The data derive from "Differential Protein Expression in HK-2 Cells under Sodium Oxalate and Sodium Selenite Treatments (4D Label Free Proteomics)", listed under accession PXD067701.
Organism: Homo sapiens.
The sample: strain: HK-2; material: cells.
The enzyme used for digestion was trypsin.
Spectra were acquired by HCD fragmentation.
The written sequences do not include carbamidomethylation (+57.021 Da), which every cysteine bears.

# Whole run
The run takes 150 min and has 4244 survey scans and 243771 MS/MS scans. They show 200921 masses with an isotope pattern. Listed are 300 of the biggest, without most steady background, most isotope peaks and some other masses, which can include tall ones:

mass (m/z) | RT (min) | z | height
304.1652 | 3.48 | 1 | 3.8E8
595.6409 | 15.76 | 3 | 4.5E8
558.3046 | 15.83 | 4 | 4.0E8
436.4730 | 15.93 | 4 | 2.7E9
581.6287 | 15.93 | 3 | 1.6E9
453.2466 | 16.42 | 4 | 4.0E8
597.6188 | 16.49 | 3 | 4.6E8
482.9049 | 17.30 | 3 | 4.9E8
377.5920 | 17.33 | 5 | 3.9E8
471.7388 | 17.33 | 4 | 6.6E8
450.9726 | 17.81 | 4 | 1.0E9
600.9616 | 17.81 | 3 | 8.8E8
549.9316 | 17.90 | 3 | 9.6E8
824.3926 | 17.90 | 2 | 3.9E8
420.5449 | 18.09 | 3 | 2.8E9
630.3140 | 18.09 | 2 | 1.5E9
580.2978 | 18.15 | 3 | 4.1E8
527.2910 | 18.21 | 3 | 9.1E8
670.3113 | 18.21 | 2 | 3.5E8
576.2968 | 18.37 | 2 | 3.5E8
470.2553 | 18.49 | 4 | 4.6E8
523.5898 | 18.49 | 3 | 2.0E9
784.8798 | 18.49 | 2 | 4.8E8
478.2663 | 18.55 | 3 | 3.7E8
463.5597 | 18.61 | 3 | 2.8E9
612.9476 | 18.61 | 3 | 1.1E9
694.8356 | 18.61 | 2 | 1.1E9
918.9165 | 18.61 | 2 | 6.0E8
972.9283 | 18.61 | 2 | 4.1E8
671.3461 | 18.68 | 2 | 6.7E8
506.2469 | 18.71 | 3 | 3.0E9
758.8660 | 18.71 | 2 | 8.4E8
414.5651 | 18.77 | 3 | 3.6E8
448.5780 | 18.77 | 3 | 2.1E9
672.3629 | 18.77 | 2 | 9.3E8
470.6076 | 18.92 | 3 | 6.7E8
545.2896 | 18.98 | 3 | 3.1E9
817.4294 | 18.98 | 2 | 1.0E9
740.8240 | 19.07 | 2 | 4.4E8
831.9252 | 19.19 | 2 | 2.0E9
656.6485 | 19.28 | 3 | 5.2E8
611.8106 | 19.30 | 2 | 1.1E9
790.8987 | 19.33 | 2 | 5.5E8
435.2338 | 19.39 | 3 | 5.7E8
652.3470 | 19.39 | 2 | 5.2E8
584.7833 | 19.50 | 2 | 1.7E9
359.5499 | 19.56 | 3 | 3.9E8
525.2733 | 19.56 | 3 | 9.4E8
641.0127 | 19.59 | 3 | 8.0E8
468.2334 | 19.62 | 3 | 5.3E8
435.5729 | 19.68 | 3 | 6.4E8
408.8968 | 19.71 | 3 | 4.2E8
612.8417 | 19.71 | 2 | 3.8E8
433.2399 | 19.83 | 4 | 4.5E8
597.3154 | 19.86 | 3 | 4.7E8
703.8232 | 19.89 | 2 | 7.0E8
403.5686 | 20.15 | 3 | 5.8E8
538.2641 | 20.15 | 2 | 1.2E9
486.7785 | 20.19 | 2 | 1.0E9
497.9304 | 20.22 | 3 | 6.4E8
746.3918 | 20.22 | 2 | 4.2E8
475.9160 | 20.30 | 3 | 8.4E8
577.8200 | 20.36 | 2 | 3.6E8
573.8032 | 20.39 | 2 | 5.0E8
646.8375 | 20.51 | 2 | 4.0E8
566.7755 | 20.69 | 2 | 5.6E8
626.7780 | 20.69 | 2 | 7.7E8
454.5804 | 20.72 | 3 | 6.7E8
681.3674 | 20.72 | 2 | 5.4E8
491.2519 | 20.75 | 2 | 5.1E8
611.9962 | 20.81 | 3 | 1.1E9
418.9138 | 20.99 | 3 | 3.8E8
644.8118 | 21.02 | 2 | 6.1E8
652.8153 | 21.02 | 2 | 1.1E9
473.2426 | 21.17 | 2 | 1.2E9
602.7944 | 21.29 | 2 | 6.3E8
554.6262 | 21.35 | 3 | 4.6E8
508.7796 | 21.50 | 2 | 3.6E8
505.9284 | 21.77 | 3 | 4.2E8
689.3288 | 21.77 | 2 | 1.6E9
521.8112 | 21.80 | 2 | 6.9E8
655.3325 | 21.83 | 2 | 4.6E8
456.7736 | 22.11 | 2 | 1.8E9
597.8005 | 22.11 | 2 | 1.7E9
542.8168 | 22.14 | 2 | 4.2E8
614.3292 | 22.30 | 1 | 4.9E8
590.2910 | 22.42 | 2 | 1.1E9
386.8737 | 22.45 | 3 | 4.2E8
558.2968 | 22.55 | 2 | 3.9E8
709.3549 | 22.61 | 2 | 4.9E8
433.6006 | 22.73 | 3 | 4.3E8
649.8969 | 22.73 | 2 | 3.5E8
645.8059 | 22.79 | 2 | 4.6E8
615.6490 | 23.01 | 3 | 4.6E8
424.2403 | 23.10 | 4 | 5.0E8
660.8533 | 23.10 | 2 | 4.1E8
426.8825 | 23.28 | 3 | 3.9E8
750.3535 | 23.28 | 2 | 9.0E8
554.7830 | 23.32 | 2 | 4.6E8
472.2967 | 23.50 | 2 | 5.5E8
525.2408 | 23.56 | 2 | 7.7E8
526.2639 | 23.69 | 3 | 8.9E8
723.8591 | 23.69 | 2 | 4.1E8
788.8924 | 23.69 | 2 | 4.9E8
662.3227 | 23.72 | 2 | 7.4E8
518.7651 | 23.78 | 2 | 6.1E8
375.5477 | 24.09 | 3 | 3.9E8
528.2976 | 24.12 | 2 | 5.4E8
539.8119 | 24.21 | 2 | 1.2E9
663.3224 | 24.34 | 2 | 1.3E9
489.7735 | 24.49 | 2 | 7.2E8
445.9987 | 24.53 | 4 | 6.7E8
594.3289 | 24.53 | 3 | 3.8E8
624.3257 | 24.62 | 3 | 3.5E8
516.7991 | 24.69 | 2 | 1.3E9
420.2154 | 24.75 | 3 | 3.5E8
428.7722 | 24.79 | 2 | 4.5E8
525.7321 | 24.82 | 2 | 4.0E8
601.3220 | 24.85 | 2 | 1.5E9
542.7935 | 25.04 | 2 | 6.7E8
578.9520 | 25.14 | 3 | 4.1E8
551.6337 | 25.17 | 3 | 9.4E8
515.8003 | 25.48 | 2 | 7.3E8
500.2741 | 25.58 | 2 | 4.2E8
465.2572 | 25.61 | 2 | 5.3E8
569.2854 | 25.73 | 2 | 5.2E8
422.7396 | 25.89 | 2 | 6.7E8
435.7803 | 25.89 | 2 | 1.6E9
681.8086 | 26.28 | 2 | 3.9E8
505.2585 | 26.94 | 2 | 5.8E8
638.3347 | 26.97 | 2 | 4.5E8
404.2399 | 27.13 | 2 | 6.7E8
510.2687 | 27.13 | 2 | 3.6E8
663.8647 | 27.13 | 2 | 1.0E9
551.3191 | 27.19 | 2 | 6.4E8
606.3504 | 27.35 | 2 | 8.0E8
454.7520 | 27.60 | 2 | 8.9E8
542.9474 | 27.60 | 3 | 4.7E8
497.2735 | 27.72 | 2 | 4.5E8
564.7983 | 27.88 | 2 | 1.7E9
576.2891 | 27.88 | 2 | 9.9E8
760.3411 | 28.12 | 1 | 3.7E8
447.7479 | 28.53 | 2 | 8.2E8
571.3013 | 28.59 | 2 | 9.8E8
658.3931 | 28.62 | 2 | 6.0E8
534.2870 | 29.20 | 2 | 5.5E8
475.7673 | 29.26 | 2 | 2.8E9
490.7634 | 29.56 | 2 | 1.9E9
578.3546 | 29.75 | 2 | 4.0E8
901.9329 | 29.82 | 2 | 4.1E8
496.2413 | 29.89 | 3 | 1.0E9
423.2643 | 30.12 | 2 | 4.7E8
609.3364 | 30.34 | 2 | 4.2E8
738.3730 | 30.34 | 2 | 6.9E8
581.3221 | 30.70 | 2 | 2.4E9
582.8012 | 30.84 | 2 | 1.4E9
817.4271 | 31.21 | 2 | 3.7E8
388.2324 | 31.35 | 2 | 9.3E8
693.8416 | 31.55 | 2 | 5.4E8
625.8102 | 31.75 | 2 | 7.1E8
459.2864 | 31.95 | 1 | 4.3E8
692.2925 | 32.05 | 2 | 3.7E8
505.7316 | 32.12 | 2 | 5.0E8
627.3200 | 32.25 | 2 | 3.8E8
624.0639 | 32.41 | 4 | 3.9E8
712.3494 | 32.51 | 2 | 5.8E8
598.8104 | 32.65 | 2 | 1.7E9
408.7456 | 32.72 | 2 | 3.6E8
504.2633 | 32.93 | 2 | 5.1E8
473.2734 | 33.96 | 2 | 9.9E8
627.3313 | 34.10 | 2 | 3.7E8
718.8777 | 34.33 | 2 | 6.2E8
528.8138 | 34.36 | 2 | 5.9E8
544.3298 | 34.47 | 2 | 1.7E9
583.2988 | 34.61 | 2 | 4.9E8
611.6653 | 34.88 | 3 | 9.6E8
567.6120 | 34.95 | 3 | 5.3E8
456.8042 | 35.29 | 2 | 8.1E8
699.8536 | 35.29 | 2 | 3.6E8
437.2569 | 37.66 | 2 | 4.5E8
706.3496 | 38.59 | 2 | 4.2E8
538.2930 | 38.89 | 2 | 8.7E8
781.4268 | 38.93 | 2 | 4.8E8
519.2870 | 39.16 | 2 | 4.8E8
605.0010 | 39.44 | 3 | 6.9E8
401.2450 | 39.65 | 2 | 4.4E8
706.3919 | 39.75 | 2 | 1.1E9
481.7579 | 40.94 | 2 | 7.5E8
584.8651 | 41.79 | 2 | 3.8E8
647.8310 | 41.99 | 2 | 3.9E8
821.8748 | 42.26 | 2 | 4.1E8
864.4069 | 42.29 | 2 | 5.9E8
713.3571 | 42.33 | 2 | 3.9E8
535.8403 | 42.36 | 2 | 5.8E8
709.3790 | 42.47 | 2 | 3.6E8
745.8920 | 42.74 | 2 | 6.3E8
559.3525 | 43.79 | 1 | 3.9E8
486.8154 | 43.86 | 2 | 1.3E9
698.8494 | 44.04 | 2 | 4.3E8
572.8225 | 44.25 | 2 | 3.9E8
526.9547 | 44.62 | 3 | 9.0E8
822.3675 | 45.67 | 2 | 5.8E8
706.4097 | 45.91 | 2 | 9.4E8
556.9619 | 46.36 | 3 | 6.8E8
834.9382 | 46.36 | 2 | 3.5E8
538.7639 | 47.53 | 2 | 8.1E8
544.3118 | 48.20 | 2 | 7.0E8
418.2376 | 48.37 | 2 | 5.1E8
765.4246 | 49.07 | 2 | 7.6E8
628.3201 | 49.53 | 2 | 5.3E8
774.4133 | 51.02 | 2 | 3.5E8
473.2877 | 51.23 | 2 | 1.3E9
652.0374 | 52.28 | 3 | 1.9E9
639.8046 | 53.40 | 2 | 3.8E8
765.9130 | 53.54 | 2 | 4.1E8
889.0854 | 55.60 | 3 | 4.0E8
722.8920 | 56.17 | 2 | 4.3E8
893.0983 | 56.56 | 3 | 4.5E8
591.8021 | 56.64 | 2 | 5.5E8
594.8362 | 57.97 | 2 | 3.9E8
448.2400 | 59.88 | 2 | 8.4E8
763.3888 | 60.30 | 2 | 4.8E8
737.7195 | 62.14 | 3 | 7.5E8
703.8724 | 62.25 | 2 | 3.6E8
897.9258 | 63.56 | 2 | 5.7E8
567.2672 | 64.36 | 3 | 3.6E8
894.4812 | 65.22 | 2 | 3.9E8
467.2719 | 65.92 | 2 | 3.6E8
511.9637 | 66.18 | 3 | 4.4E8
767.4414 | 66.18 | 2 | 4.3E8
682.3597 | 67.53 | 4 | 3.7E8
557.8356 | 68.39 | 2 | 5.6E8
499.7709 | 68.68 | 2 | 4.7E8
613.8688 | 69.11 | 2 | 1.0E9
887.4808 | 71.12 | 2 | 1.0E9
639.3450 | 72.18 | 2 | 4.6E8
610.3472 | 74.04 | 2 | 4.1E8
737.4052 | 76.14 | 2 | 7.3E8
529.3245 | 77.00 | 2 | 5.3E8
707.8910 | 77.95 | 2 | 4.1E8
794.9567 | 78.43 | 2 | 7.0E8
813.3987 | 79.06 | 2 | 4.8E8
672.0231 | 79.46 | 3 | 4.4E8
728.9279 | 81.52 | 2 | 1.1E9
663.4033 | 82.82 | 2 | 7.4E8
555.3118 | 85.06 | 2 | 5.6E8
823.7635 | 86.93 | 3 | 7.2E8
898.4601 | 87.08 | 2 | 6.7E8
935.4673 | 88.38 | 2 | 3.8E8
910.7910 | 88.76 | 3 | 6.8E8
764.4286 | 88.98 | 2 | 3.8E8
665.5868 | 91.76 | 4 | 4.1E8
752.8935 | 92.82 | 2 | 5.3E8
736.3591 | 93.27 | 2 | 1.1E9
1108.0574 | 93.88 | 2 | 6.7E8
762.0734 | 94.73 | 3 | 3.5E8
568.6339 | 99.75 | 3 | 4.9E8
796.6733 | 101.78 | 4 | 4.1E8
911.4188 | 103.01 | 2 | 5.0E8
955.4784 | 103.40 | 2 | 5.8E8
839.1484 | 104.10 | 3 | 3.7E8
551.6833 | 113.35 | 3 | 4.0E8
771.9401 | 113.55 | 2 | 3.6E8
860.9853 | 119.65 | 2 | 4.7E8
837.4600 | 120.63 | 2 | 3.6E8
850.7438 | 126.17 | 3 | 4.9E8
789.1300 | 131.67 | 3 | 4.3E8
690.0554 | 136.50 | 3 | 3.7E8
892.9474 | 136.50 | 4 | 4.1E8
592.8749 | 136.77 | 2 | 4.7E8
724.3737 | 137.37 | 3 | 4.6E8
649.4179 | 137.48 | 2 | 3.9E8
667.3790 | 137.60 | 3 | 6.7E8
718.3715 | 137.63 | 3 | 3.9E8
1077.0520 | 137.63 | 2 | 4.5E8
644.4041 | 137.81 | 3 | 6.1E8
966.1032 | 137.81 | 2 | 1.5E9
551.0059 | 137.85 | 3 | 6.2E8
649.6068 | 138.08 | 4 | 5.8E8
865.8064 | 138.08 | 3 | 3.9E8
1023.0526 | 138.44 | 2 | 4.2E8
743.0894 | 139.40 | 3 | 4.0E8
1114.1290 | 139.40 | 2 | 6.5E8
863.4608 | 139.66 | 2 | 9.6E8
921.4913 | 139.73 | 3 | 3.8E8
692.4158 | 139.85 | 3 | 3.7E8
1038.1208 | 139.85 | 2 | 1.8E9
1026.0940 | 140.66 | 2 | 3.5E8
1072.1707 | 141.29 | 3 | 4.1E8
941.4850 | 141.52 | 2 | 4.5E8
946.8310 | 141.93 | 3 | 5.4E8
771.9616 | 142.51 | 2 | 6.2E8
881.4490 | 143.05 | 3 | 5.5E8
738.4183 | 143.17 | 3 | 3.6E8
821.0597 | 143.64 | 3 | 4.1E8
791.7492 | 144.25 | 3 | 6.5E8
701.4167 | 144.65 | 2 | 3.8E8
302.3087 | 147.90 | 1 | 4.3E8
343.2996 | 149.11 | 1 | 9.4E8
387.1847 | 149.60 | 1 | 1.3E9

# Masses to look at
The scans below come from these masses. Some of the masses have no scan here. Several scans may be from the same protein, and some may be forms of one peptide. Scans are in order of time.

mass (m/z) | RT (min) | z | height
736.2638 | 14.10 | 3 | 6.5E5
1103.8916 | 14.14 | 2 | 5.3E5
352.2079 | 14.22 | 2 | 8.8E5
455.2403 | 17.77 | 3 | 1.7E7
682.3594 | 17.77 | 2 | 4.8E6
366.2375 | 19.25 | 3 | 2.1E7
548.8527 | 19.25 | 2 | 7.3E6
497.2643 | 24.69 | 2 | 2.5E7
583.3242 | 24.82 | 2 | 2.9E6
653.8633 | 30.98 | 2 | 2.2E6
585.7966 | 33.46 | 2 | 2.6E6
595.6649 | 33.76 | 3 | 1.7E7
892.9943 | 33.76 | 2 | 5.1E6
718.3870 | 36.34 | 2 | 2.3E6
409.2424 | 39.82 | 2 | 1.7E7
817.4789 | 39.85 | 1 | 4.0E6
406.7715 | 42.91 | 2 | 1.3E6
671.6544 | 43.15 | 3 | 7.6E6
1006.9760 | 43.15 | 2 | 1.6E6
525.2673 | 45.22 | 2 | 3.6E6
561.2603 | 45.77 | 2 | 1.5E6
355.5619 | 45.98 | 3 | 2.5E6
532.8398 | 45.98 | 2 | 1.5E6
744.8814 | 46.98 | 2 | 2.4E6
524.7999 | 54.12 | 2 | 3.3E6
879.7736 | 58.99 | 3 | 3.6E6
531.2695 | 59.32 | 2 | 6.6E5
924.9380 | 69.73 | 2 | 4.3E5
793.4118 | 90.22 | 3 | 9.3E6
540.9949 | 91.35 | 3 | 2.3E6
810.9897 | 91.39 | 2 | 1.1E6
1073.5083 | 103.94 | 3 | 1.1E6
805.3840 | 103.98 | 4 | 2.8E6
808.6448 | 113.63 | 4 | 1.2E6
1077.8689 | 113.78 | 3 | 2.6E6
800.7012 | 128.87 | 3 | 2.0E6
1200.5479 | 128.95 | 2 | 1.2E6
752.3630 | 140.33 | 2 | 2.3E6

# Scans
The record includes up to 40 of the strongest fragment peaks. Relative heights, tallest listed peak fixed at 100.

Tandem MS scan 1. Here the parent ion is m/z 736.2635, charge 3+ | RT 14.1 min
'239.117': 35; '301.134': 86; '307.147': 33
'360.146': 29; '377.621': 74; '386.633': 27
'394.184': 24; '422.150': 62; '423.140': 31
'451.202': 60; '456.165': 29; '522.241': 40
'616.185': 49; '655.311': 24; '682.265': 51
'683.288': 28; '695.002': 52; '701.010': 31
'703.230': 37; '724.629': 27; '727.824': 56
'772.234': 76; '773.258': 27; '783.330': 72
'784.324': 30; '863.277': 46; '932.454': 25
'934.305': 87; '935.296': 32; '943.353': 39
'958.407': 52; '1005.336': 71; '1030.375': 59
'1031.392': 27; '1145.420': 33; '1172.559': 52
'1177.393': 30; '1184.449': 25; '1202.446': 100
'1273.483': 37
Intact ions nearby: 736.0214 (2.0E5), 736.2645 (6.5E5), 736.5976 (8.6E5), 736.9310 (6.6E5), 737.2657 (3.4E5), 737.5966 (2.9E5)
Fragment assignments: 307.147 y2 +CK; 394.184 y3 +S; 451.202 y4 +G; 522.241 y5 +A; 682.265 y6 +C; 783.330 y7 +T; 943.353 y8 +C; 1030.375 y9 +S; 1145.420 y10 +D; 1202.446 y11 +G; 1273.483 y12 +A; 456.165 b4; 616.185 b5 +C; 703.230 b6 +S; 934.305 b8 +CA; 1005.336 b9 +A; 1177.393 b11 +GD; 1184.449 y11-H2O
Putative peptide: M[+15.9949]D[-18.0106]PNCSCAAGDSCTCAGSCK
Probability correct: 0.75
Other contenders: M[+15.9949]DPNCS[-18.0106]CAAGDSCTCAGSCK (0.10)
Too few site-determining ions to place the modification firmly.
Protein: Metallothionein-2 (MT2A, P02795)

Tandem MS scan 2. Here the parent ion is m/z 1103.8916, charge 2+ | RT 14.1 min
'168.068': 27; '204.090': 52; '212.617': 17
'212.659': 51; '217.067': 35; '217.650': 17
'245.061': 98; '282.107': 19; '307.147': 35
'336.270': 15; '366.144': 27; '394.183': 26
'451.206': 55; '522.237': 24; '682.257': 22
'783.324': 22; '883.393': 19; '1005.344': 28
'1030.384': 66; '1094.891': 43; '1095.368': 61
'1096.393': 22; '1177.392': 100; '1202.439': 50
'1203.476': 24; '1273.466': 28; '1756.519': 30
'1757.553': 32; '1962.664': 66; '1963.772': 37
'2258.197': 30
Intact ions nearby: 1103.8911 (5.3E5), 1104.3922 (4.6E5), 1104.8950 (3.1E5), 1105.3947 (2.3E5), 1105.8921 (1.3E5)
Fragment assignments: 307.147 y2 +CK; 394.183 y3 +S; 451.206 y4 +G; 522.237 y5 +A; 682.257 y6 +C; 783.324 y7 +T; 1030.384 y9 +SC; 1202.439 y11 +GD; 1273.466 y12 +A; 1962.664 y18; 245.061 b2 +M[+15.9949]D[-18.0106]; 1005.344 b9; 1177.392 b11 +GD; 1756.519 b16; 217.067 a2; 1094.891 precursor-H2O²⁺; 1095.368 precursor-NH3²⁺
Putative peptide: M[+15.9949]D[-18.0106]PNCSCAAGDSCTCAGSCK
Probability correct: 0.80
Other contenders: M[+15.9949]DPNCS[-18.0106]CAAGDSCTCAGSCK (0.05)
Too few site-determining ions to place the modification firmly.
Protein: Metallothionein-2 (MT2A, P02795)

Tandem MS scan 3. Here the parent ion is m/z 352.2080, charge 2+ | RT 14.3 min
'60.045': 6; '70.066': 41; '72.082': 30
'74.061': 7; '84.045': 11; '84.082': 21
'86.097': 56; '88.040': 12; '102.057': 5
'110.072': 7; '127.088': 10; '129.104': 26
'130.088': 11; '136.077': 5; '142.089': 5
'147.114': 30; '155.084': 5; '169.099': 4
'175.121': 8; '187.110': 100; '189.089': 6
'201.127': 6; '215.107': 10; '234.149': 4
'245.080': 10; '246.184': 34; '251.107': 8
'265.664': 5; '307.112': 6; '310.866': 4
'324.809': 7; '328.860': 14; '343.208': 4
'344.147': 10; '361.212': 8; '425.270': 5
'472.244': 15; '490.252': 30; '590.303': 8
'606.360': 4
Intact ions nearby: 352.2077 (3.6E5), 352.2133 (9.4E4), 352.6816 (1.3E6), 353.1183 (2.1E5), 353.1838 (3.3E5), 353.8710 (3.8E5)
Fragment assignments: no ion series assigned
Putative peptide: unassigned

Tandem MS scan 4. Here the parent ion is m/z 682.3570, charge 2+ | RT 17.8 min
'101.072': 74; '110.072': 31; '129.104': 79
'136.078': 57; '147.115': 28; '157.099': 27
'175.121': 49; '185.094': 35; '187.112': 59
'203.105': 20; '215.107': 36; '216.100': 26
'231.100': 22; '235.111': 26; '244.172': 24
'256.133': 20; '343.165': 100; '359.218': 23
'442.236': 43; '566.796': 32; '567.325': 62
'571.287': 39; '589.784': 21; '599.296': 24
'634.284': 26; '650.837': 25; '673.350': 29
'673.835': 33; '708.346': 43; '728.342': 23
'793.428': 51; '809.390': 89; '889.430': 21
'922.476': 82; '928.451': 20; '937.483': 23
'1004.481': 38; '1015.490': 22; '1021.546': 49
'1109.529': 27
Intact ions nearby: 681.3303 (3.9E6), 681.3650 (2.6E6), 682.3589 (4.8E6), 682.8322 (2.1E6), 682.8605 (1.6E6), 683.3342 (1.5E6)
Fragment assignments: 175.121 y1 +R; 571.287 y4 +HMQ; 708.346 y5 +H; 809.390 y6 +T; 922.476 y7 +I; 1021.546 y8 +V; 215.107 b2 +DV; 343.165 b3 +Q; 442.236 b4 +V; 793.428 b7 +ITH; 566.796 y9-NH3²⁺; 187.112 a2; 673.350 precursor-H2O²⁺; 673.835 precursor-NH3²⁺; 101.072 imm Q; 110.072 imm H
Putative peptide: DVQVITHHMQR
Probability correct: 0.99
Protein: Actin-related protein 3 (ACTR3, P61158)

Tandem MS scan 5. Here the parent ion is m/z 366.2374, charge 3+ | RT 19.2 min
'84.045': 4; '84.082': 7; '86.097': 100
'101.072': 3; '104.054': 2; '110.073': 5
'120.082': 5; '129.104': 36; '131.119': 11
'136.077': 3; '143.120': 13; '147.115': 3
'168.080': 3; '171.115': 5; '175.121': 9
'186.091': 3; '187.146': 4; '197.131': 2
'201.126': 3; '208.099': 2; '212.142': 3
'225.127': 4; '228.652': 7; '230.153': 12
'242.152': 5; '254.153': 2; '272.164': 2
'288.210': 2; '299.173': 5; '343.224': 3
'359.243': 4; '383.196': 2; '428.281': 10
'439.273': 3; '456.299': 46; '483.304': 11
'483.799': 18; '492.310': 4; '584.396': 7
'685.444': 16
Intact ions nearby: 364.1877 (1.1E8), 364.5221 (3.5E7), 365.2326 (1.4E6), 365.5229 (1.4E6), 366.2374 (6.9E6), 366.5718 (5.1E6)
Fragment assignments: 175.121 y1 +R; 685.444 y6; 343.224 y6²⁺; 428.281 y8²⁺ +GL; 242.152 b2 +QL; 299.173 b3 +G; 225.127 b2-NH3; 101.072 a1; 84.045 imm Q-NH3; 84.082 imm K-NH3; 86.097 imm L/I
Putative peptide: QLGLPTALKR
Probability correct: 0.90
Protein: mRNA turnover protein 4 homolog (MRTO4, Q9UKD2)

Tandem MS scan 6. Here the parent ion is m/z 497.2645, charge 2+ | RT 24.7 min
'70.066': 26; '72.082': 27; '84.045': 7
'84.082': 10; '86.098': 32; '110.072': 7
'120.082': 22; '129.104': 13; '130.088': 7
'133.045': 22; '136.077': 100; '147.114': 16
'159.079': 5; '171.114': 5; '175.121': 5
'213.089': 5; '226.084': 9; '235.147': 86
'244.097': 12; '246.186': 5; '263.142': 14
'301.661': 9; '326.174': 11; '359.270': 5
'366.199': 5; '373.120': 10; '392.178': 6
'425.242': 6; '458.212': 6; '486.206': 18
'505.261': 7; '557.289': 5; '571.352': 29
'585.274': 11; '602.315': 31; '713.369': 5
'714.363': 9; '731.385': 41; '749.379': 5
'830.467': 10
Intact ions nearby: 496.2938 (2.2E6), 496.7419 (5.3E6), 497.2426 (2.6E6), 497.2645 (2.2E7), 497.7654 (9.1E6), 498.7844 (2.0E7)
Fragment assignments: 147.114 y1 +K; 246.186 y2 +V; 359.270 y3 +L; 571.352 y5 +PD; 731.385 y6 +C; 366.199 y6²⁺; 263.142 b2 +YV; 129.104 y1-H2O; 130.088 y1-NH3; 713.369 y6-H2O; 714.363 y6-NH3; 235.147 a2; 213.089 internal PD; 326.174 internal PDL; 373.120 internal CPD; 425.242 internal PDLV; 486.206 internal CPDL; 70.066 imm P; 72.082 imm V; 84.082 imm K-NH3; 86.098 imm L/I; 133.045 imm C(cam); 136.077 imm Y
Putative peptide: YVCPDLVK
Probability correct: 0.99
Protein: Actin-related protein 3 (ACTR3, P61158)

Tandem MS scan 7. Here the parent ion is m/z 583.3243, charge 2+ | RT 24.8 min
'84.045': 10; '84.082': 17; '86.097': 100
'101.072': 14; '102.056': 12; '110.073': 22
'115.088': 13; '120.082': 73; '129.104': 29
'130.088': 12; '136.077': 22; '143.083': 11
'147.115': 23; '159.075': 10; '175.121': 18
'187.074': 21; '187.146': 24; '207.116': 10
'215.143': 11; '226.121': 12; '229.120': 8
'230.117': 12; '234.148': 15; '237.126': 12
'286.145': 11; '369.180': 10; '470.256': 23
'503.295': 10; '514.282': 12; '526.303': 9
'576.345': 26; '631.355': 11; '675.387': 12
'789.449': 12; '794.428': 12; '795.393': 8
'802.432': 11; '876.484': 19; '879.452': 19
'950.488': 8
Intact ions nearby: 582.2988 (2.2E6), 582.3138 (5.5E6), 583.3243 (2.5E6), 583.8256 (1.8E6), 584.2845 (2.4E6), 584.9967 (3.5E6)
Fragment assignments: 147.115 y1 +K; 234.148 y2 +S; 576.345 y6; 789.449 y8 +NV; 876.484 y9 +S; 143.083 b2 +AA; 129.104 y1-H2O; 130.088 y1-NH3; 115.088 a2; 230.117 internal GTA; 84.082 imm K-NH3; 86.097 imm L/I; 120.082 imm F
Putative peptide: AAFSNVGTAISK
Probability correct: 0.99
Protein: Tumor protein D53 (TPD52L1, Q16890)

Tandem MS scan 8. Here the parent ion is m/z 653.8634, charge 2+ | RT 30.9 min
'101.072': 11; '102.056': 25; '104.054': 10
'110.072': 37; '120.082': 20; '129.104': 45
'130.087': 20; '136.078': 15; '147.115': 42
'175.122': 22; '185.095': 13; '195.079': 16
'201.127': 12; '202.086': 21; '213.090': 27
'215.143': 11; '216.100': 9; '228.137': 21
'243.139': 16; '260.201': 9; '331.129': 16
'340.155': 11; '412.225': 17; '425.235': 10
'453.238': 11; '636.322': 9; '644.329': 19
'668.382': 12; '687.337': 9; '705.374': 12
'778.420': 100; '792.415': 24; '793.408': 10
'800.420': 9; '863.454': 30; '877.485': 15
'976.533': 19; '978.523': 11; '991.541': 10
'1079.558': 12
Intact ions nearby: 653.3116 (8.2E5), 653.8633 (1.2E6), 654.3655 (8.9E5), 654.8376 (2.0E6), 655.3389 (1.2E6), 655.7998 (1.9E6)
Fragment assignments: 147.115 y1 +K; 778.420 y8; 877.485 y9 +V; 978.523 y10 +T; 228.137 b2 +LN; 129.104 y1-H2O; 130.087 y1-NH3; 412.225 b4-H2O; 120.082 imm F
Putative peptide: LNTTVPTASFAGK
Probability correct: 0.90
Protein: Protein MIX23 (MIX23, Q4VC31)

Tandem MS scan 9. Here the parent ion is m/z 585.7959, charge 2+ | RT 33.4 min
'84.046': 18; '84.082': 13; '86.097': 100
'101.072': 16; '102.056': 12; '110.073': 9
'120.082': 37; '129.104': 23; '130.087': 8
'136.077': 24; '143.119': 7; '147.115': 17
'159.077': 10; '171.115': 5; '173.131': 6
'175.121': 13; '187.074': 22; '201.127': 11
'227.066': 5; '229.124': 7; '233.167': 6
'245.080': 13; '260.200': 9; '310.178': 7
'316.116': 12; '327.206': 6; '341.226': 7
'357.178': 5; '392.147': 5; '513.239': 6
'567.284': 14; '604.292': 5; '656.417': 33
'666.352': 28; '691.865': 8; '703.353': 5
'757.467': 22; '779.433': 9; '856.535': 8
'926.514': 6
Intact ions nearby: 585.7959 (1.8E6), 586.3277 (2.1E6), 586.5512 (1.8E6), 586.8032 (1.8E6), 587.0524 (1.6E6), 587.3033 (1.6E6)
Fragment assignments: 147.115 y1 +K; 310.178 y2 +Y; 567.284 y4 +EQ; 666.352 y5 +V; 779.433 y6 +I; 926.514 y7 +F; 245.080 b2 +ED; 392.147 b3 +F; 604.292 b5 +IV; 129.104 y1-H2O; 130.087 y1-NH3; 227.066 b2-H2O; 102.056 a1; 357.178 internal VEQ; 84.046 imm E-H2O; 84.082 imm K-NH3; 86.097 imm L/I; 101.072 imm Q; 120.082 imm F; 136.077 imm Y
Putative peptide: EDFIVEQYK
Probability correct: 0.99
Protein: DNA replication licensing factor MCM6 (MCM6, Q14566)

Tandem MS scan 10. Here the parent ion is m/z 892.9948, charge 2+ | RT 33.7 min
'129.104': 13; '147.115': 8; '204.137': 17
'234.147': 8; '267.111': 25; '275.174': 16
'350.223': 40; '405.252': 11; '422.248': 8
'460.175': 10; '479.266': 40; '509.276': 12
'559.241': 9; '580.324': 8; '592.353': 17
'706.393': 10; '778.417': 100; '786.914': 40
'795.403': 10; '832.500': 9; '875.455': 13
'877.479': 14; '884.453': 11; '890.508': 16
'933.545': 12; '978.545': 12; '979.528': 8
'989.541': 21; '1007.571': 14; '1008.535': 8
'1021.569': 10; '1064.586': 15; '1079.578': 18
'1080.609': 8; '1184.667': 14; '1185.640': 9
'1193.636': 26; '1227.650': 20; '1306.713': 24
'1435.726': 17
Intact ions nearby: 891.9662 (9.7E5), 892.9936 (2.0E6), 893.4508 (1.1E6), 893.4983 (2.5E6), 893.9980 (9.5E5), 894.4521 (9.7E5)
Relative to scan 8, the neutral mass is about 478.26 Da heavier. Shared peaks include scan 8's y1, y8, y9 and y10. Moved by the same mass: scan 8's b2 to 706.393 (b6 here).
Fragment assignments: 147.115 y1 +K; 204.137 y2 +G; 275.174 y3 +A; 422.248 y4 +F; 509.276 y5 +S; 580.324 y6 +A; 778.417 y8 +PT; 877.479 y9 +V; 978.545 y10 +T; 1079.578 y11 +T; 1193.636 y12 +N; 1306.713 y13 +L; 786.914 y15²⁺ +HE; 350.223 b3 +IVH; 479.266 b4 +E; 592.353 b5 +L; 706.393 b6 +N; 1007.571 b9 +TTV; 129.104 y1-H2O; 989.541 b9-H2O; 267.111 internal HE
Putative peptide: IVHELNTTVPTASFAGK
Probability correct: 0.99
Protein: Protein MIX23 (MIX23, Q4VC31)

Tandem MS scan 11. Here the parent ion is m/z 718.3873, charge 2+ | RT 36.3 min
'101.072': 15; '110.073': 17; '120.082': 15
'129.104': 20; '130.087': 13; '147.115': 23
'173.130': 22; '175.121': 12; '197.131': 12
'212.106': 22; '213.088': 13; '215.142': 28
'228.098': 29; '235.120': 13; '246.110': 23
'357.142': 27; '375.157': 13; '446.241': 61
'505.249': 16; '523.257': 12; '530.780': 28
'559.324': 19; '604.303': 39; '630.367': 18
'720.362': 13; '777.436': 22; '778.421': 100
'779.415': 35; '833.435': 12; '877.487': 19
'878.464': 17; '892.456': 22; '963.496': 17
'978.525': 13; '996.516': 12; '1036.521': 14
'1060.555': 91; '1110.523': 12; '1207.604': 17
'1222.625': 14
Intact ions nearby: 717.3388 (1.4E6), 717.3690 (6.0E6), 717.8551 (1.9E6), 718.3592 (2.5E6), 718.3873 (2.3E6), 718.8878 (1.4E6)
Against scan 8, the neutral mass is about 129.05 Da heavier. The peaks in common include that scan's y1, y8, y9 and y10.
Fragment assignments: 147.115 y1 +K; 778.421 y8; 877.487 y9 +V; 978.525 y10 +T; 129.104 y1-H2O; 130.087 y1-NH3; 996.516 b10-H2O; 215.142 a2; 120.082 imm F
Putative peptide: ELNTTVPTASFAGK
Probability correct: 0.70
Protein: Protein MIX23 (MIX23, Q4VC31), if the peptide is right

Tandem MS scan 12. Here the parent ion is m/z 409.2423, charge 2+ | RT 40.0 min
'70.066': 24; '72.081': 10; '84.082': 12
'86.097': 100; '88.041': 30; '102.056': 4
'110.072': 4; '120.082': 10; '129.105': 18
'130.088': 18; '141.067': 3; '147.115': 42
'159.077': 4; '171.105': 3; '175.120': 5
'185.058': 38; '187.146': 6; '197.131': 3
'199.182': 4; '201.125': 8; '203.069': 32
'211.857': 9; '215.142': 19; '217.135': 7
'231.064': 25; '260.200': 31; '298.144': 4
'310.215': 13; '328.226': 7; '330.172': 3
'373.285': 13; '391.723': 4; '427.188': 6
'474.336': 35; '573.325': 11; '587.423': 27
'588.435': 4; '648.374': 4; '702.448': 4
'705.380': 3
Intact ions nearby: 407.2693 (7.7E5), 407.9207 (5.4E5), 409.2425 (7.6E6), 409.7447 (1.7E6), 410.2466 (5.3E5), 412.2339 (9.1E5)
Fragment assignments: 147.115 y1 +K; 260.200 y2 +L; 373.285 y3 +L; 474.336 y4 +T; 587.423 y5 +L; 702.448 y6 +D; 231.064 b2 +DD; 129.105 y1-H2O; 130.088 y1-NH3; 427.188 b4-H2O; 88.041 a1; 203.069 a2; 187.146 internal LT-CO; 197.131 internal LT-H2O; 215.142 internal LT; 310.215 internal LTL-H2O; 328.226 internal LTL; 330.172 internal DLT; 84.082 imm K-NH3; 86.097 imm L/I
Putative peptide: DDLTLLK
Probability correct: 0.99
Protein: Protein MIX23 (MIX23, Q4VC31)

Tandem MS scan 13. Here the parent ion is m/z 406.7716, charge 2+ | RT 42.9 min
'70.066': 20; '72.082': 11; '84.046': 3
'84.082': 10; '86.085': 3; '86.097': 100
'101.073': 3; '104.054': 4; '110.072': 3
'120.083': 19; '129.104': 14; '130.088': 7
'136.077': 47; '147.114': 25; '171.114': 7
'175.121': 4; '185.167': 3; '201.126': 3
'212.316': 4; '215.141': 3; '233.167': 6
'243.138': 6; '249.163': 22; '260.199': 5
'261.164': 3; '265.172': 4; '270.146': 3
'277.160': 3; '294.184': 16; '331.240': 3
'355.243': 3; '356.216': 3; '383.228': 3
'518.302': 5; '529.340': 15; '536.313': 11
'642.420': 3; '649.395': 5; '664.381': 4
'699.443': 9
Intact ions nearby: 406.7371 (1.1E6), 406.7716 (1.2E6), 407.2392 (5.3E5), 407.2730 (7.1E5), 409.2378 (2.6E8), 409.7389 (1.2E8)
Fragment assignments: 147.114 y1 +K; 260.199 y2 +L; 331.240 y3 +A; 529.340 y5 +PT; 265.172 y5²⁺; 642.420 y6 +L; 699.443 y7 +G; 171.114 b2 +LG; 129.104 y1-H2O; 130.088 y1-NH3; 270.146 internal PTA; 70.066 imm P; 84.082 imm K-NH3; 86.097 imm L/I
Putative peptide: LGLPTALK
Probability correct: 0.99
Protein: mRNA turnover protein 4 homolog (MRTO4, Q9UKD2)

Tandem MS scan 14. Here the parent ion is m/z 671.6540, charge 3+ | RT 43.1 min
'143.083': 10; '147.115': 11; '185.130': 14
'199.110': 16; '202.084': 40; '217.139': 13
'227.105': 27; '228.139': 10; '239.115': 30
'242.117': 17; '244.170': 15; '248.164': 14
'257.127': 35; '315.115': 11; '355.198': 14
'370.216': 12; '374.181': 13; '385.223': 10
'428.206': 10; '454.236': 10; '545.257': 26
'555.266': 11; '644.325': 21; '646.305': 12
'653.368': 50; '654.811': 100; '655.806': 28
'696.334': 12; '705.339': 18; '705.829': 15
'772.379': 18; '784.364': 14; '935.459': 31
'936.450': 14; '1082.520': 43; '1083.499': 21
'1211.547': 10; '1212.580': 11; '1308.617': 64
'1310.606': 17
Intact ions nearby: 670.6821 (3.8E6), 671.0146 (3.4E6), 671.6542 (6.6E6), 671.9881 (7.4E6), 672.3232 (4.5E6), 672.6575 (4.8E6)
Fragment assignments: 147.115 y1 +K; 248.164 y2 +T; 385.223 y3 +H; 545.257 y4 +C; 644.325 y5 +V; 772.379 y6 +Q; 935.459 y7 +Y; 1082.520 y8 +F; 1211.547 y9 +E; 1308.617 y10 +P; 654.811 y10²⁺; 705.339 y11²⁺ +T; 784.364 y13²⁺ +AS; 202.084 b3 +GGS; 646.305 y10-NH3²⁺; 696.334 y11-H2O²⁺; 315.115 b4-H2O; 428.206 b5-H2O; 185.130 internal LA; 199.110 internal TP; 227.105 internal PE; 239.115 internal HT
Putative peptide: GGSMLASTPEFYQVCHTK
Probability correct: 0.99
Protein: Actin-related protein 3 (ACTR3, P61158)

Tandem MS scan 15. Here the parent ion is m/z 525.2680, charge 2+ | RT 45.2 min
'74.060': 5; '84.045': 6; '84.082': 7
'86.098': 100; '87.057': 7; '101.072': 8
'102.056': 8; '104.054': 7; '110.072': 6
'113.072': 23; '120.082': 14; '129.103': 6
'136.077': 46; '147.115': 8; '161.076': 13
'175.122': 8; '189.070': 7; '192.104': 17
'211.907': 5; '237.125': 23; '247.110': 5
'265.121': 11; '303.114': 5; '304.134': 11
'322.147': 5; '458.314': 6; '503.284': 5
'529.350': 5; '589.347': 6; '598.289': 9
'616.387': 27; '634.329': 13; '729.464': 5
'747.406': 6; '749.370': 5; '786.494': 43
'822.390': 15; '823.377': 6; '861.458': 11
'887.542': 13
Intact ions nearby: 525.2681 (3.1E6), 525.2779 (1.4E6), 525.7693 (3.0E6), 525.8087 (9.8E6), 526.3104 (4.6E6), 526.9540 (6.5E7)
Fragment assignments: 147.115 y1 +K; 503.284 y4 +NEL; 634.329 y5 +M; 747.406 y6 +L; 861.458 y7 +N; 189.070 b2 +GM; 303.114 b3 +N; 129.103 y1-H2O; 161.076 a2; 84.045 imm E-H2O; 84.082 imm K-NH3; 86.098 imm L/I; 87.057 imm N; 102.056 imm E; 104.054 imm M
Putative peptide: GMNLMNELK
Probability correct: 0.85
Protein: Tumor protein D53 (TPD52L1, Q16890)

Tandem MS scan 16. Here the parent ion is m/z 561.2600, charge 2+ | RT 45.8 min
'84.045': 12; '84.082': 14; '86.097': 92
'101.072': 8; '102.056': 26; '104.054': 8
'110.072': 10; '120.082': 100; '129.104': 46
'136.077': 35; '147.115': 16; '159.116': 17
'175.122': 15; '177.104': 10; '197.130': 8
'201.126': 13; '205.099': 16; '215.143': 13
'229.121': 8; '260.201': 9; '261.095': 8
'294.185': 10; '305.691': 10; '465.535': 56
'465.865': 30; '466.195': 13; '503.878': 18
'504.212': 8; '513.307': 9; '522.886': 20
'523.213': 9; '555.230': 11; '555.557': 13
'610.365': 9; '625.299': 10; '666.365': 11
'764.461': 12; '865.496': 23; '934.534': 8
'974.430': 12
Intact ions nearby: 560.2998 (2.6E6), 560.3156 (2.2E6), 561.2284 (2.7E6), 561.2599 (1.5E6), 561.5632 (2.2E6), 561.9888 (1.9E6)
Fragment assignments: 147.115 y1 +K; 294.185 y2 +F; 625.299 y5 +MAE; 974.430 y8 +GYE; 205.099 b2 +FG; 129.104 y1-H2O; 177.104 a2; 84.045 imm E-H2O; 84.082 imm K-NH3; 102.056 imm E; 104.054 imm M; 120.082 imm F; 136.077 imm Y
Putative peptide: FGYEMAEFK
Probability correct: 0.85
Protein: mRNA turnover protein 4 homolog (MRTO4, Q9UKD2)

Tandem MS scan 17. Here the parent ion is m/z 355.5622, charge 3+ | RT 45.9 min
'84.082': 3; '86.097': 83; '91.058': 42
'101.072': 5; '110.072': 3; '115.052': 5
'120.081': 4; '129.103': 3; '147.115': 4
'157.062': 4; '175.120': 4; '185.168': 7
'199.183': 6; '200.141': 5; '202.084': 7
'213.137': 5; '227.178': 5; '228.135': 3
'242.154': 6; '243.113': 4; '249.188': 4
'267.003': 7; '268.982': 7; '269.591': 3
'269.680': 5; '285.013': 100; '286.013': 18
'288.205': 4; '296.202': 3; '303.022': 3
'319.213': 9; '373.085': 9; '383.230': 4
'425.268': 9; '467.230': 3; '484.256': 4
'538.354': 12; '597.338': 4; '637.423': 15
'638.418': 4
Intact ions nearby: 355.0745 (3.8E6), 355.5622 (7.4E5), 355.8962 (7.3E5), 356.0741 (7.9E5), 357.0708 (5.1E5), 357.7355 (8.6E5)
Fragment assignments: 175.120 y1 +R; 288.205 y2 +L; 425.268 y3 +H; 213.137 y3²⁺; 538.354 y4 +L; 269.680 y4²⁺; 637.423 y5 +V; 319.213 y5²⁺; 202.084 b2 +SN; 86.097 imm L/I; 110.072 imm H
Putative peptide: SNLIVLHLR
Probability correct: 0.99
Protein: DNA replication licensing factor MCM6 (MCM6, Q14566)

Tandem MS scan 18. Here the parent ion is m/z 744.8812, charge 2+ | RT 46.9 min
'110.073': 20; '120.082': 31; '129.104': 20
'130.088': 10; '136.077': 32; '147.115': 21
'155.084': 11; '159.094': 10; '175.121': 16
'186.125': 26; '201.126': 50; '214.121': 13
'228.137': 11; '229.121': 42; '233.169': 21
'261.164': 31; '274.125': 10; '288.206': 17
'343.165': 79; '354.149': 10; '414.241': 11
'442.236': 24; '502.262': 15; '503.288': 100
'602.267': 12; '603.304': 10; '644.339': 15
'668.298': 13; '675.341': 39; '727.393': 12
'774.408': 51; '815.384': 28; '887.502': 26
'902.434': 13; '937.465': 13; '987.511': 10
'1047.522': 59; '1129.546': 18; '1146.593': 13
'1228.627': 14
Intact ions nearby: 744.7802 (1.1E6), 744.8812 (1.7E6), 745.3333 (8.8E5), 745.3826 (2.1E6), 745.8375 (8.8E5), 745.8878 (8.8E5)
Fragment assignments: 147.115 y1 +K; 503.288 y5; 675.341 y7 +GD; 774.408 y8 +V; 887.502 y9 +I; 1047.522 y10 +C; 1146.593 y11 +V; 229.121 b2 +DI; 343.165 b3 +N; 442.236 b4 +V; 602.267 b5 +C; 129.104 y1-H2O; 130.088 y1-NH3; 201.126 a2; 414.241 a4; 186.125 internal NV-CO; 214.121 internal NV; 228.137 internal IN; 274.125 internal CI
Putative peptide: DINVCIVGDPSTAK
Probability correct: 0.99
Protein: DNA replication licensing factor MCM6 (MCM6, Q14566)

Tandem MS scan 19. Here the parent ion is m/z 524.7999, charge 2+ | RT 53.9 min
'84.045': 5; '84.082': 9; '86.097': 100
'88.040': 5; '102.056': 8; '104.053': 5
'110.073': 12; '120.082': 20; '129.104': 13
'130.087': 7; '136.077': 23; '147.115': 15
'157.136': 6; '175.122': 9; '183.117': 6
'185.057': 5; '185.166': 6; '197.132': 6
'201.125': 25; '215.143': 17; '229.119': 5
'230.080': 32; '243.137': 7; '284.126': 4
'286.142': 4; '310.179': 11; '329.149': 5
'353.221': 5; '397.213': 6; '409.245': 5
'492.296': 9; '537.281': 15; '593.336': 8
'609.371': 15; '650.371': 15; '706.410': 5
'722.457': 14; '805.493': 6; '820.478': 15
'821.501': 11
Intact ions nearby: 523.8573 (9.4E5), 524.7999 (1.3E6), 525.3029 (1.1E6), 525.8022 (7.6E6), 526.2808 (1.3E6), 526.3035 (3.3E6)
Fragment assignments: 175.122 y1 +R; 537.281 y4 +FTN; 650.371 y5 +L; 820.478 y7 +GL; 229.119 b2 +EV; 286.142 b3 +G; 102.056 a1; 201.125 a2; 84.045 imm E-H2O; 86.097 imm L/I; 120.082 imm F
Putative peptide: EVGLLFTNR
Probability correct: 0.98
Protein: mRNA turnover protein 4 homolog (MRTO4, Q9UKD2)

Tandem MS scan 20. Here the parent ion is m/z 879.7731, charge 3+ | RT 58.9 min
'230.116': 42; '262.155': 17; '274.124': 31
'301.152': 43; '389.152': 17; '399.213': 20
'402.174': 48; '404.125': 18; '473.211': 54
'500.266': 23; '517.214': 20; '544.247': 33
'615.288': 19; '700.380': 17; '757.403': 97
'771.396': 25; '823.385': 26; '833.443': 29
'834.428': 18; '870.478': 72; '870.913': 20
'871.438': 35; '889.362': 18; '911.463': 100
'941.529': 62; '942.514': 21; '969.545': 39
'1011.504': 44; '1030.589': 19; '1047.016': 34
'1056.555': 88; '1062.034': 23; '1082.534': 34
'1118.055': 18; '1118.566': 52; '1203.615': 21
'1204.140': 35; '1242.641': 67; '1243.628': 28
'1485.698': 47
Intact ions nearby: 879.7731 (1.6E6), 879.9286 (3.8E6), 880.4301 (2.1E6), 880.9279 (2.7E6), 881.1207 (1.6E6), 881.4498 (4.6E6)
Fragment assignments: no ion series assigned
Putative peptide: unidentified

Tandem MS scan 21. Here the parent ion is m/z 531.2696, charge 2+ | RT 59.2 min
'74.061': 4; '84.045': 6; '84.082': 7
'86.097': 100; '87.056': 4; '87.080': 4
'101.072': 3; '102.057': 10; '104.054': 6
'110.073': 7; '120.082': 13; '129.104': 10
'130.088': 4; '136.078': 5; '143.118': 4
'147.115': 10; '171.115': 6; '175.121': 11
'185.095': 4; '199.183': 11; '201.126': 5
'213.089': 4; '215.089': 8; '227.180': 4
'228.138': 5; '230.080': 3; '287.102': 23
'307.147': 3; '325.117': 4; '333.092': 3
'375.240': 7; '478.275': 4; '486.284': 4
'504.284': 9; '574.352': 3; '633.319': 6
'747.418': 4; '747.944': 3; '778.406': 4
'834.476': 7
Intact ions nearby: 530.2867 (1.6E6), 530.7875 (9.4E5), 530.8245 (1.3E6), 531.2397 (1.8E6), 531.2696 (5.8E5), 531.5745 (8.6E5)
Fragment assignments: 175.121 y1 +R; 478.275 y4 +FGV; 778.406 y6 +NW; 213.089 b2 +DP; 185.095 a2; 87.056 imm N; 120.082 imm F
Putative peptide: DPANWFGVR
Probability correct: 0.55
Protein: Piezo-type mechanosensitive ion channel component 1 (PIEZO1, Q92508), if the peptide is right

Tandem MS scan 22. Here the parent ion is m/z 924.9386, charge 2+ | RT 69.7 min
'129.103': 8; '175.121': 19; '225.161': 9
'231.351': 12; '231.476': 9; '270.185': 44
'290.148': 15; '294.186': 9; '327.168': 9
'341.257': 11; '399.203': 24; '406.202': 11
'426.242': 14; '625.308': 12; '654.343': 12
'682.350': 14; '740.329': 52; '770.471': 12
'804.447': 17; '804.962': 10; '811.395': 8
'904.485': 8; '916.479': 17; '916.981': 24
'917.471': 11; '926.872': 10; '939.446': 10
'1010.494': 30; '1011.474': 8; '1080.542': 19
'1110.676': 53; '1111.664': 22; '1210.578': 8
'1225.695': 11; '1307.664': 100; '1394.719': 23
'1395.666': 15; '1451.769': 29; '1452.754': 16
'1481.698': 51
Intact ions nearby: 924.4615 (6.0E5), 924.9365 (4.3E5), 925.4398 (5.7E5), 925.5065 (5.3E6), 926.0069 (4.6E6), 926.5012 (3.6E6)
Fragment assignments: no ion series assigned
Putative peptide: no reliable match

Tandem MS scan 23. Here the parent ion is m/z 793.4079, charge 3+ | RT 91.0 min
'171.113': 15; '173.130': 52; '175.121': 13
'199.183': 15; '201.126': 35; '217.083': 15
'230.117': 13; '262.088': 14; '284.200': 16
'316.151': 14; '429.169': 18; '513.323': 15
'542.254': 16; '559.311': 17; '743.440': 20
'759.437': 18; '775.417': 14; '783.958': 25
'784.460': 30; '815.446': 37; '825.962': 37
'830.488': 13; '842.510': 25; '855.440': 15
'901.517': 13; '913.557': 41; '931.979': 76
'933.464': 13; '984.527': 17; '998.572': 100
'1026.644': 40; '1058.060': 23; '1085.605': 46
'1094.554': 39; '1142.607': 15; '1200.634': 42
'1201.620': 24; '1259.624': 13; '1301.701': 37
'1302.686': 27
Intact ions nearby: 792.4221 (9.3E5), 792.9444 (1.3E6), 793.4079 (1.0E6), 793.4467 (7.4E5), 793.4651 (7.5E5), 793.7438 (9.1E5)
Fragment assignments: 175.121 y1 +R; 513.323 y4 +PQL; 1094.554 y9; 931.979 y16²⁺; 201.126 b2 +TV; 173.130 a2
Putative peptide: TVSLDPGPLEQFPHSMEPQLR
Probability correct: 0.80
Protein: mRNA turnover protein 4 homolog (MRTO4, Q9UKD2), if the peptide is right

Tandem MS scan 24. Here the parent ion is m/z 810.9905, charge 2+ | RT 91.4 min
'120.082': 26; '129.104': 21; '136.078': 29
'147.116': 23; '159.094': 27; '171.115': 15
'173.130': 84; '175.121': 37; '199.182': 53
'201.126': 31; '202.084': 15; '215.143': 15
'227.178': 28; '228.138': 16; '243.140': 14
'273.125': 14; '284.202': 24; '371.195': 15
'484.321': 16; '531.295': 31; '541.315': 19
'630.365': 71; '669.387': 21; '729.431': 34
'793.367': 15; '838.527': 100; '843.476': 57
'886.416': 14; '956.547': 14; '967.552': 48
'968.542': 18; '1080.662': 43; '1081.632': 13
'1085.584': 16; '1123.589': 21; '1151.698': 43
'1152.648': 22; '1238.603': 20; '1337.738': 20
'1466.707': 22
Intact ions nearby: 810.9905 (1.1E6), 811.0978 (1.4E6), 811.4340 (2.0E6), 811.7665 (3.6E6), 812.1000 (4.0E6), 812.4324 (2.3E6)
Fragment assignments: 175.121 y1 +R; 484.321 y4 +PLV; 838.527 y7 +PEK; 967.552 y8 +E; 1080.662 y9 +L; 1151.698 y10 +A; 1337.738 y11 +W; 669.387 y11²⁺; 171.115 b2 +GL; 284.202 b3 +L; 541.315 b5 +WA; 159.094 imm W
Putative peptide: GLLWALEPEKPLVR
Probability correct: 0.99
Protein: Acyl-coenzyme A thioesterase 2, mitochondrial (ACOT2, P49753) (or a close relative)

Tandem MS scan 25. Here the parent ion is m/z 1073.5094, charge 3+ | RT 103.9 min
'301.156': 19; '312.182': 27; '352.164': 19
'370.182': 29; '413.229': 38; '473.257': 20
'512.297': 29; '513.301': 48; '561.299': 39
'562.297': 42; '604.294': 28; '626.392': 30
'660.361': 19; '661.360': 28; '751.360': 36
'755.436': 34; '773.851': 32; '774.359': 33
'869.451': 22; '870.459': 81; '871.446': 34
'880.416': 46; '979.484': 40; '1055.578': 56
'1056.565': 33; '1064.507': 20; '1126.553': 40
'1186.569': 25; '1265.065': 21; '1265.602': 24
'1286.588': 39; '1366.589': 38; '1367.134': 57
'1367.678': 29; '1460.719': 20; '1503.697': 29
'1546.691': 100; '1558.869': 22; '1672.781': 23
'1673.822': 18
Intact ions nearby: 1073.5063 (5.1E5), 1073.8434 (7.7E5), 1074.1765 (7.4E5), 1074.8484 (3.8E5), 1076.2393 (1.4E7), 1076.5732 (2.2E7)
Fragment assignments: 312.182 y2 +HR; 604.294 y4 +YE; 751.360 y5 +F; 880.416 y6 +E; 979.484 y7 +V; 1126.553 y8 +F; 1286.588 y9 +C; 1546.691 y11 +PY; 773.851 y11²⁺; 1366.589 y22²⁺; 301.156 b3 +VNS; 1672.781 b16; 370.182 b4-H2O; 774.359 y11²⁺ 13C
Putative peptide: VNSSVGFSVLQHTSNDPYCFVEFYEHR
Probability correct: 0.90
Protein: Isoform 2 of Nucleolysin TIAR (TIAL1, Q01085-2)

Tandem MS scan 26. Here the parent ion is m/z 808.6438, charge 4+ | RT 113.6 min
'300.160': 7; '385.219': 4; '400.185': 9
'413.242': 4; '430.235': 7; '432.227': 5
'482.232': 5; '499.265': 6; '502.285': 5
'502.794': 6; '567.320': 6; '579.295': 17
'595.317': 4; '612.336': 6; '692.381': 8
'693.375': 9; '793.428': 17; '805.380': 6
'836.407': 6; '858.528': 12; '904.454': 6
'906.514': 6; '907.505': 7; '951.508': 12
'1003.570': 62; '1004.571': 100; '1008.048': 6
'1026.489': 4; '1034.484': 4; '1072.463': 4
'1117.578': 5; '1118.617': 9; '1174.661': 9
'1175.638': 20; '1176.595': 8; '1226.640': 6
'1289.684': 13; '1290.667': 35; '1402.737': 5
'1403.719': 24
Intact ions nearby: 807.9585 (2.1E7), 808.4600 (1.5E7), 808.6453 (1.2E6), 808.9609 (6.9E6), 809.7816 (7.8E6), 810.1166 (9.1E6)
Fragment assignments: 805.380 y7; 904.454 y8 +V; 1072.463 b20²⁺
Putative peptide: GSTPSMSTITHSAHMDIFQNLAVDLDTEGR
Probability correct: 0.60
Protein: CCR4-NOT transcription complex subunit 1 (CNOT1, A5YKK6), if the peptide is right

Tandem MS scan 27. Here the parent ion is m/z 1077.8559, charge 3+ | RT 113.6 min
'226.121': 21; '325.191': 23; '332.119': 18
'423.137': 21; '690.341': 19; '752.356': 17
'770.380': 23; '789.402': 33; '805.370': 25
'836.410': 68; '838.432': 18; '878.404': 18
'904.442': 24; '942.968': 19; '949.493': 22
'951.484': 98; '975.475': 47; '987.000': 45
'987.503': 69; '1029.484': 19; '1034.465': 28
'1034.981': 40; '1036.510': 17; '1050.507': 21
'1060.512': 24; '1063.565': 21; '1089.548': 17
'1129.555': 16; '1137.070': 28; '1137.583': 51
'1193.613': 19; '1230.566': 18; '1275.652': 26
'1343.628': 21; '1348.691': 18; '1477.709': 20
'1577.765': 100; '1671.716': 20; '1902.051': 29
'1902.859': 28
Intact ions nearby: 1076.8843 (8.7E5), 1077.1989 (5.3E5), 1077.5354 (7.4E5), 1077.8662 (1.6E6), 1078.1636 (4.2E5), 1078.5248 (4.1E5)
Fragment assignments: 690.341 y6; 805.370 y7 +D; 904.442 y8 +V; 975.475 y9 +A
Putative peptide: GSTPSMSTITHSAHMDIFQNLAVDLDTEGR
Probability correct: 0.60
Protein: CCR4-NOT transcription complex subunit 1 (CNOT1, A5YKK6), if the peptide is right

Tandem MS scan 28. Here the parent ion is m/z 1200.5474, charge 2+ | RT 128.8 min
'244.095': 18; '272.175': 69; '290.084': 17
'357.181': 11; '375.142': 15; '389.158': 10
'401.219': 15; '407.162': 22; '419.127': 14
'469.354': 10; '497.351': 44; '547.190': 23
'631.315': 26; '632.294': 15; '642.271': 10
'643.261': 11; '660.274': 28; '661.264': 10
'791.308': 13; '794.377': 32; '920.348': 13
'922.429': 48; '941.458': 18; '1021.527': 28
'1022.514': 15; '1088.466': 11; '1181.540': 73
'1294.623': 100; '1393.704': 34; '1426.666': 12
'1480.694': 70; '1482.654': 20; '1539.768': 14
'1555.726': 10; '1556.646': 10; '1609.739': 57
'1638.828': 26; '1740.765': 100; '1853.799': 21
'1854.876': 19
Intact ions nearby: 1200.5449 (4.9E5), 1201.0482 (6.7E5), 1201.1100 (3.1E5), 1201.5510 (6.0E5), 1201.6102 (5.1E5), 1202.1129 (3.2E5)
Fragment assignments: 272.175 y2 +PR; 401.219 y3 +E; 631.315 y5 +TE; 794.377 y6 +Y; 922.429 y7 +Q; 1181.540 y9 +CV; 1294.623 y10 +L; 1393.704 y11 +V; 1480.694 y12 +S; 1609.739 y13 +E; 1740.765 y14 +M; 419.127 b4; 547.190 b5 +Q; 660.274 b6 +I; 791.308 b7 +M; 920.348 b8 +E; 642.271 b6-H2O; 1088.466 b10-H2O; 1853.799 b16-NH3; 244.095 internal DQ; 357.181 internal DQI
Putative peptide: GDMDQIMESVLCVQYTEEPR
Probability correct: 0.99
Protein: DnaJ homolog subfamily C member 9 (DNAJC9, Q8WXX5)

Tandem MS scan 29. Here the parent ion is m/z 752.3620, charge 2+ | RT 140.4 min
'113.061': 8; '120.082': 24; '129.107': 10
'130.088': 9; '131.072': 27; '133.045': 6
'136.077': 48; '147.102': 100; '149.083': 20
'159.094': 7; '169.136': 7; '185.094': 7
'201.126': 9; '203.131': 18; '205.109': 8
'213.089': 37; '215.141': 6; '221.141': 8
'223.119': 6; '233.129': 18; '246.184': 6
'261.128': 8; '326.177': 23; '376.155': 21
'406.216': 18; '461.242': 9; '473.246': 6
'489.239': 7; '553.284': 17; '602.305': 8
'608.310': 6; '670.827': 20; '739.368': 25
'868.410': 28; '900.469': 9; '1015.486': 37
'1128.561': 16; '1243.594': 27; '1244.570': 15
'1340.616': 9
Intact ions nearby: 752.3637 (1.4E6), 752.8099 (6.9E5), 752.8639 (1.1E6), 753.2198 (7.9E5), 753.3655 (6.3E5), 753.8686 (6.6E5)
Fragment assignments: 246.184 y2 +VK; 406.216 y3 +C; 553.284 y4 +F; 739.368 y5 +W; 868.410 y6 +E; 1015.486 y7 +F; 1128.561 y8 +L; 1243.594 y9 +D; 670.827 y10²⁺ +P; 261.128 b2 +YP; 376.155 b3 +D; 489.239 b4 +L; 130.088 y1-NH3; 233.129 a2; 461.242 a4; 185.094 internal PD-CO; 213.089 internal PD; 326.177 internal PDL; 473.246 internal PDLF; 120.082 imm F; 133.045 imm C(cam); 136.077 imm Y; 159.094 imm W
Putative peptide: YPDLFEWFCVK
Probability correct: 0.99
Protein: Protein disulfide isomerase CRELD2 (CRELD2, Q6UXH1)

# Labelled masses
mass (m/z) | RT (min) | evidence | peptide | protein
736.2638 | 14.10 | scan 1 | M[+15.9949]D[-18.0106]PNCSCAAGDSCTCAGSCK (site uncertain) | MT2A
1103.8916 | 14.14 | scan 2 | M[+15.9949]D[-18.0106]PNCSCAAGDSCTCAGSCK (site uncertain) | MT2A
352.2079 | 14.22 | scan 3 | unassigned | -
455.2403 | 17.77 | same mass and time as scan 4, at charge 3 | DVQVITHHMQR | ACTR3
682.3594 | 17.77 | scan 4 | DVQVITHHMQR | ACTR3
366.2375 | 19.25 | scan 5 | QLGLPTALKR | MRTO4
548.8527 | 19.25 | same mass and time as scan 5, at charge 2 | QLGLPTALKR | MRTO4
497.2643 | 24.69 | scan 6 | YVCPDLVK | ACTR3
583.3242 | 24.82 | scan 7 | AAFSNVGTAISK | TPD52L1
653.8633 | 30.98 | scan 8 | LNTTVPTASFAGK | MIX23
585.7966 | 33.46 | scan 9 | EDFIVEQYK | MCM6
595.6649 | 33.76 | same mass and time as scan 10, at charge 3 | IVHELNTTVPTASFAGK | MIX23
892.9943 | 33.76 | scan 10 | IVHELNTTVPTASFAGK | MIX23
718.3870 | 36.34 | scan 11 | ELNTTVPTASFAGK (uncertain) | MIX23, if the peptide is right
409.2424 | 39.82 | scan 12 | DDLTLLK | MIX23
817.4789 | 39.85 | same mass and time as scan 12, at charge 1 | DDLTLLK | MIX23
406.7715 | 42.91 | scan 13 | LGLPTALK | MRTO4
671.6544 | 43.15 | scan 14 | GGSMLASTPEFYQVCHTK | ACTR3
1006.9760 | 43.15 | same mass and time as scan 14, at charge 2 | GGSMLASTPEFYQVCHTK | ACTR3
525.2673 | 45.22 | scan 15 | GMNLMNELK | TPD52L1
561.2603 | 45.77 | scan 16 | FGYEMAEFK | MRTO4
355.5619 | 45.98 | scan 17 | SNLIVLHLR | MCM6
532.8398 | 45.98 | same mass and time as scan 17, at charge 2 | SNLIVLHLR | MCM6
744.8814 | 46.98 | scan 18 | DINVCIVGDPSTAK | MCM6
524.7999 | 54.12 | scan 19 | EVGLLFTNR | MRTO4
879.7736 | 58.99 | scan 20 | unassigned | -
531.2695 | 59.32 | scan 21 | DPANWFGVR (uncertain) | PIEZO1, if the peptide is right
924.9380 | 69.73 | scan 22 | unassigned | -
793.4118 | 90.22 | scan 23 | TVSLDPGPLEQFPHSMEPQLR (uncertain) | MRTO4, if the peptide is right
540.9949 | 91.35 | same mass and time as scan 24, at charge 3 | GLLWALEPEKPLVR | ACOT2 (or a close relative)
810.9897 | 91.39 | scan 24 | GLLWALEPEKPLVR | ACOT2 (or a close relative)
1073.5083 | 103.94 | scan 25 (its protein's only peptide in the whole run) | VNSSVGFSVLQHTSNDPYCFVEFYEHR | TIAL1 (rests on one peptide)
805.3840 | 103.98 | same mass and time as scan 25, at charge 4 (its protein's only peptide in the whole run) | VNSSVGFSVLQHTSNDPYCFVEFYEHR | TIAL1 (rests on one peptide)
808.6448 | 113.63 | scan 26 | GSTPSMSTITHSAHMDIFQNLAVDLDTEGR (uncertain) | CNOT1, if the peptide is right
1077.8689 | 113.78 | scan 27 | GSTPSMSTITHSAHMDIFQNLAVDLDTEGR (uncertain) | CNOT1, if the peptide is right
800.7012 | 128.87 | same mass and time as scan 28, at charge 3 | GDMDQIMESVLCVQYTEEPR | DNAJC9
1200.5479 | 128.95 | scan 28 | GDMDQIMESVLCVQYTEEPR | DNAJC9
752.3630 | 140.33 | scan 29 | YPDLFEWFCVK | CRELD2

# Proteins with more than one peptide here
- Scans 4, 6 and 14: 3 peptides of Actin-related protein 3 (ACTR3, P61158). These scans cover residues 233-240, 364-374 and 380-397 of its 418 residues.
- Scans 5, 13, 16 and 19: 4 peptides of mRNA turnover protein 4 homolog (MRTO4, Q9UKD2). These scans cover residues 99-107, 155-164 and 193-201 of its 239 residues. Scan 23 may belong here too.
- Scans 7 and 15: 2 peptides of Tumor protein D53 (TPD52L1, Q16890). These scans cover residues 72-80 and 112-123 of its 204 residues.
- Scans 8, 10 and 12: 3 peptides of Protein MIX23 (MIX23, Q4VC31). These scans cover residues 30-46 and 94-100 of its 144 residues. Scan 11 may belong here too.
- Scans 9, 17 and 18: 3 peptides of DNA replication licensing factor MCM6 (MCM6, Q14566). These scans cover residues 389-402, 591-599 and 724-732 of its 821 residues.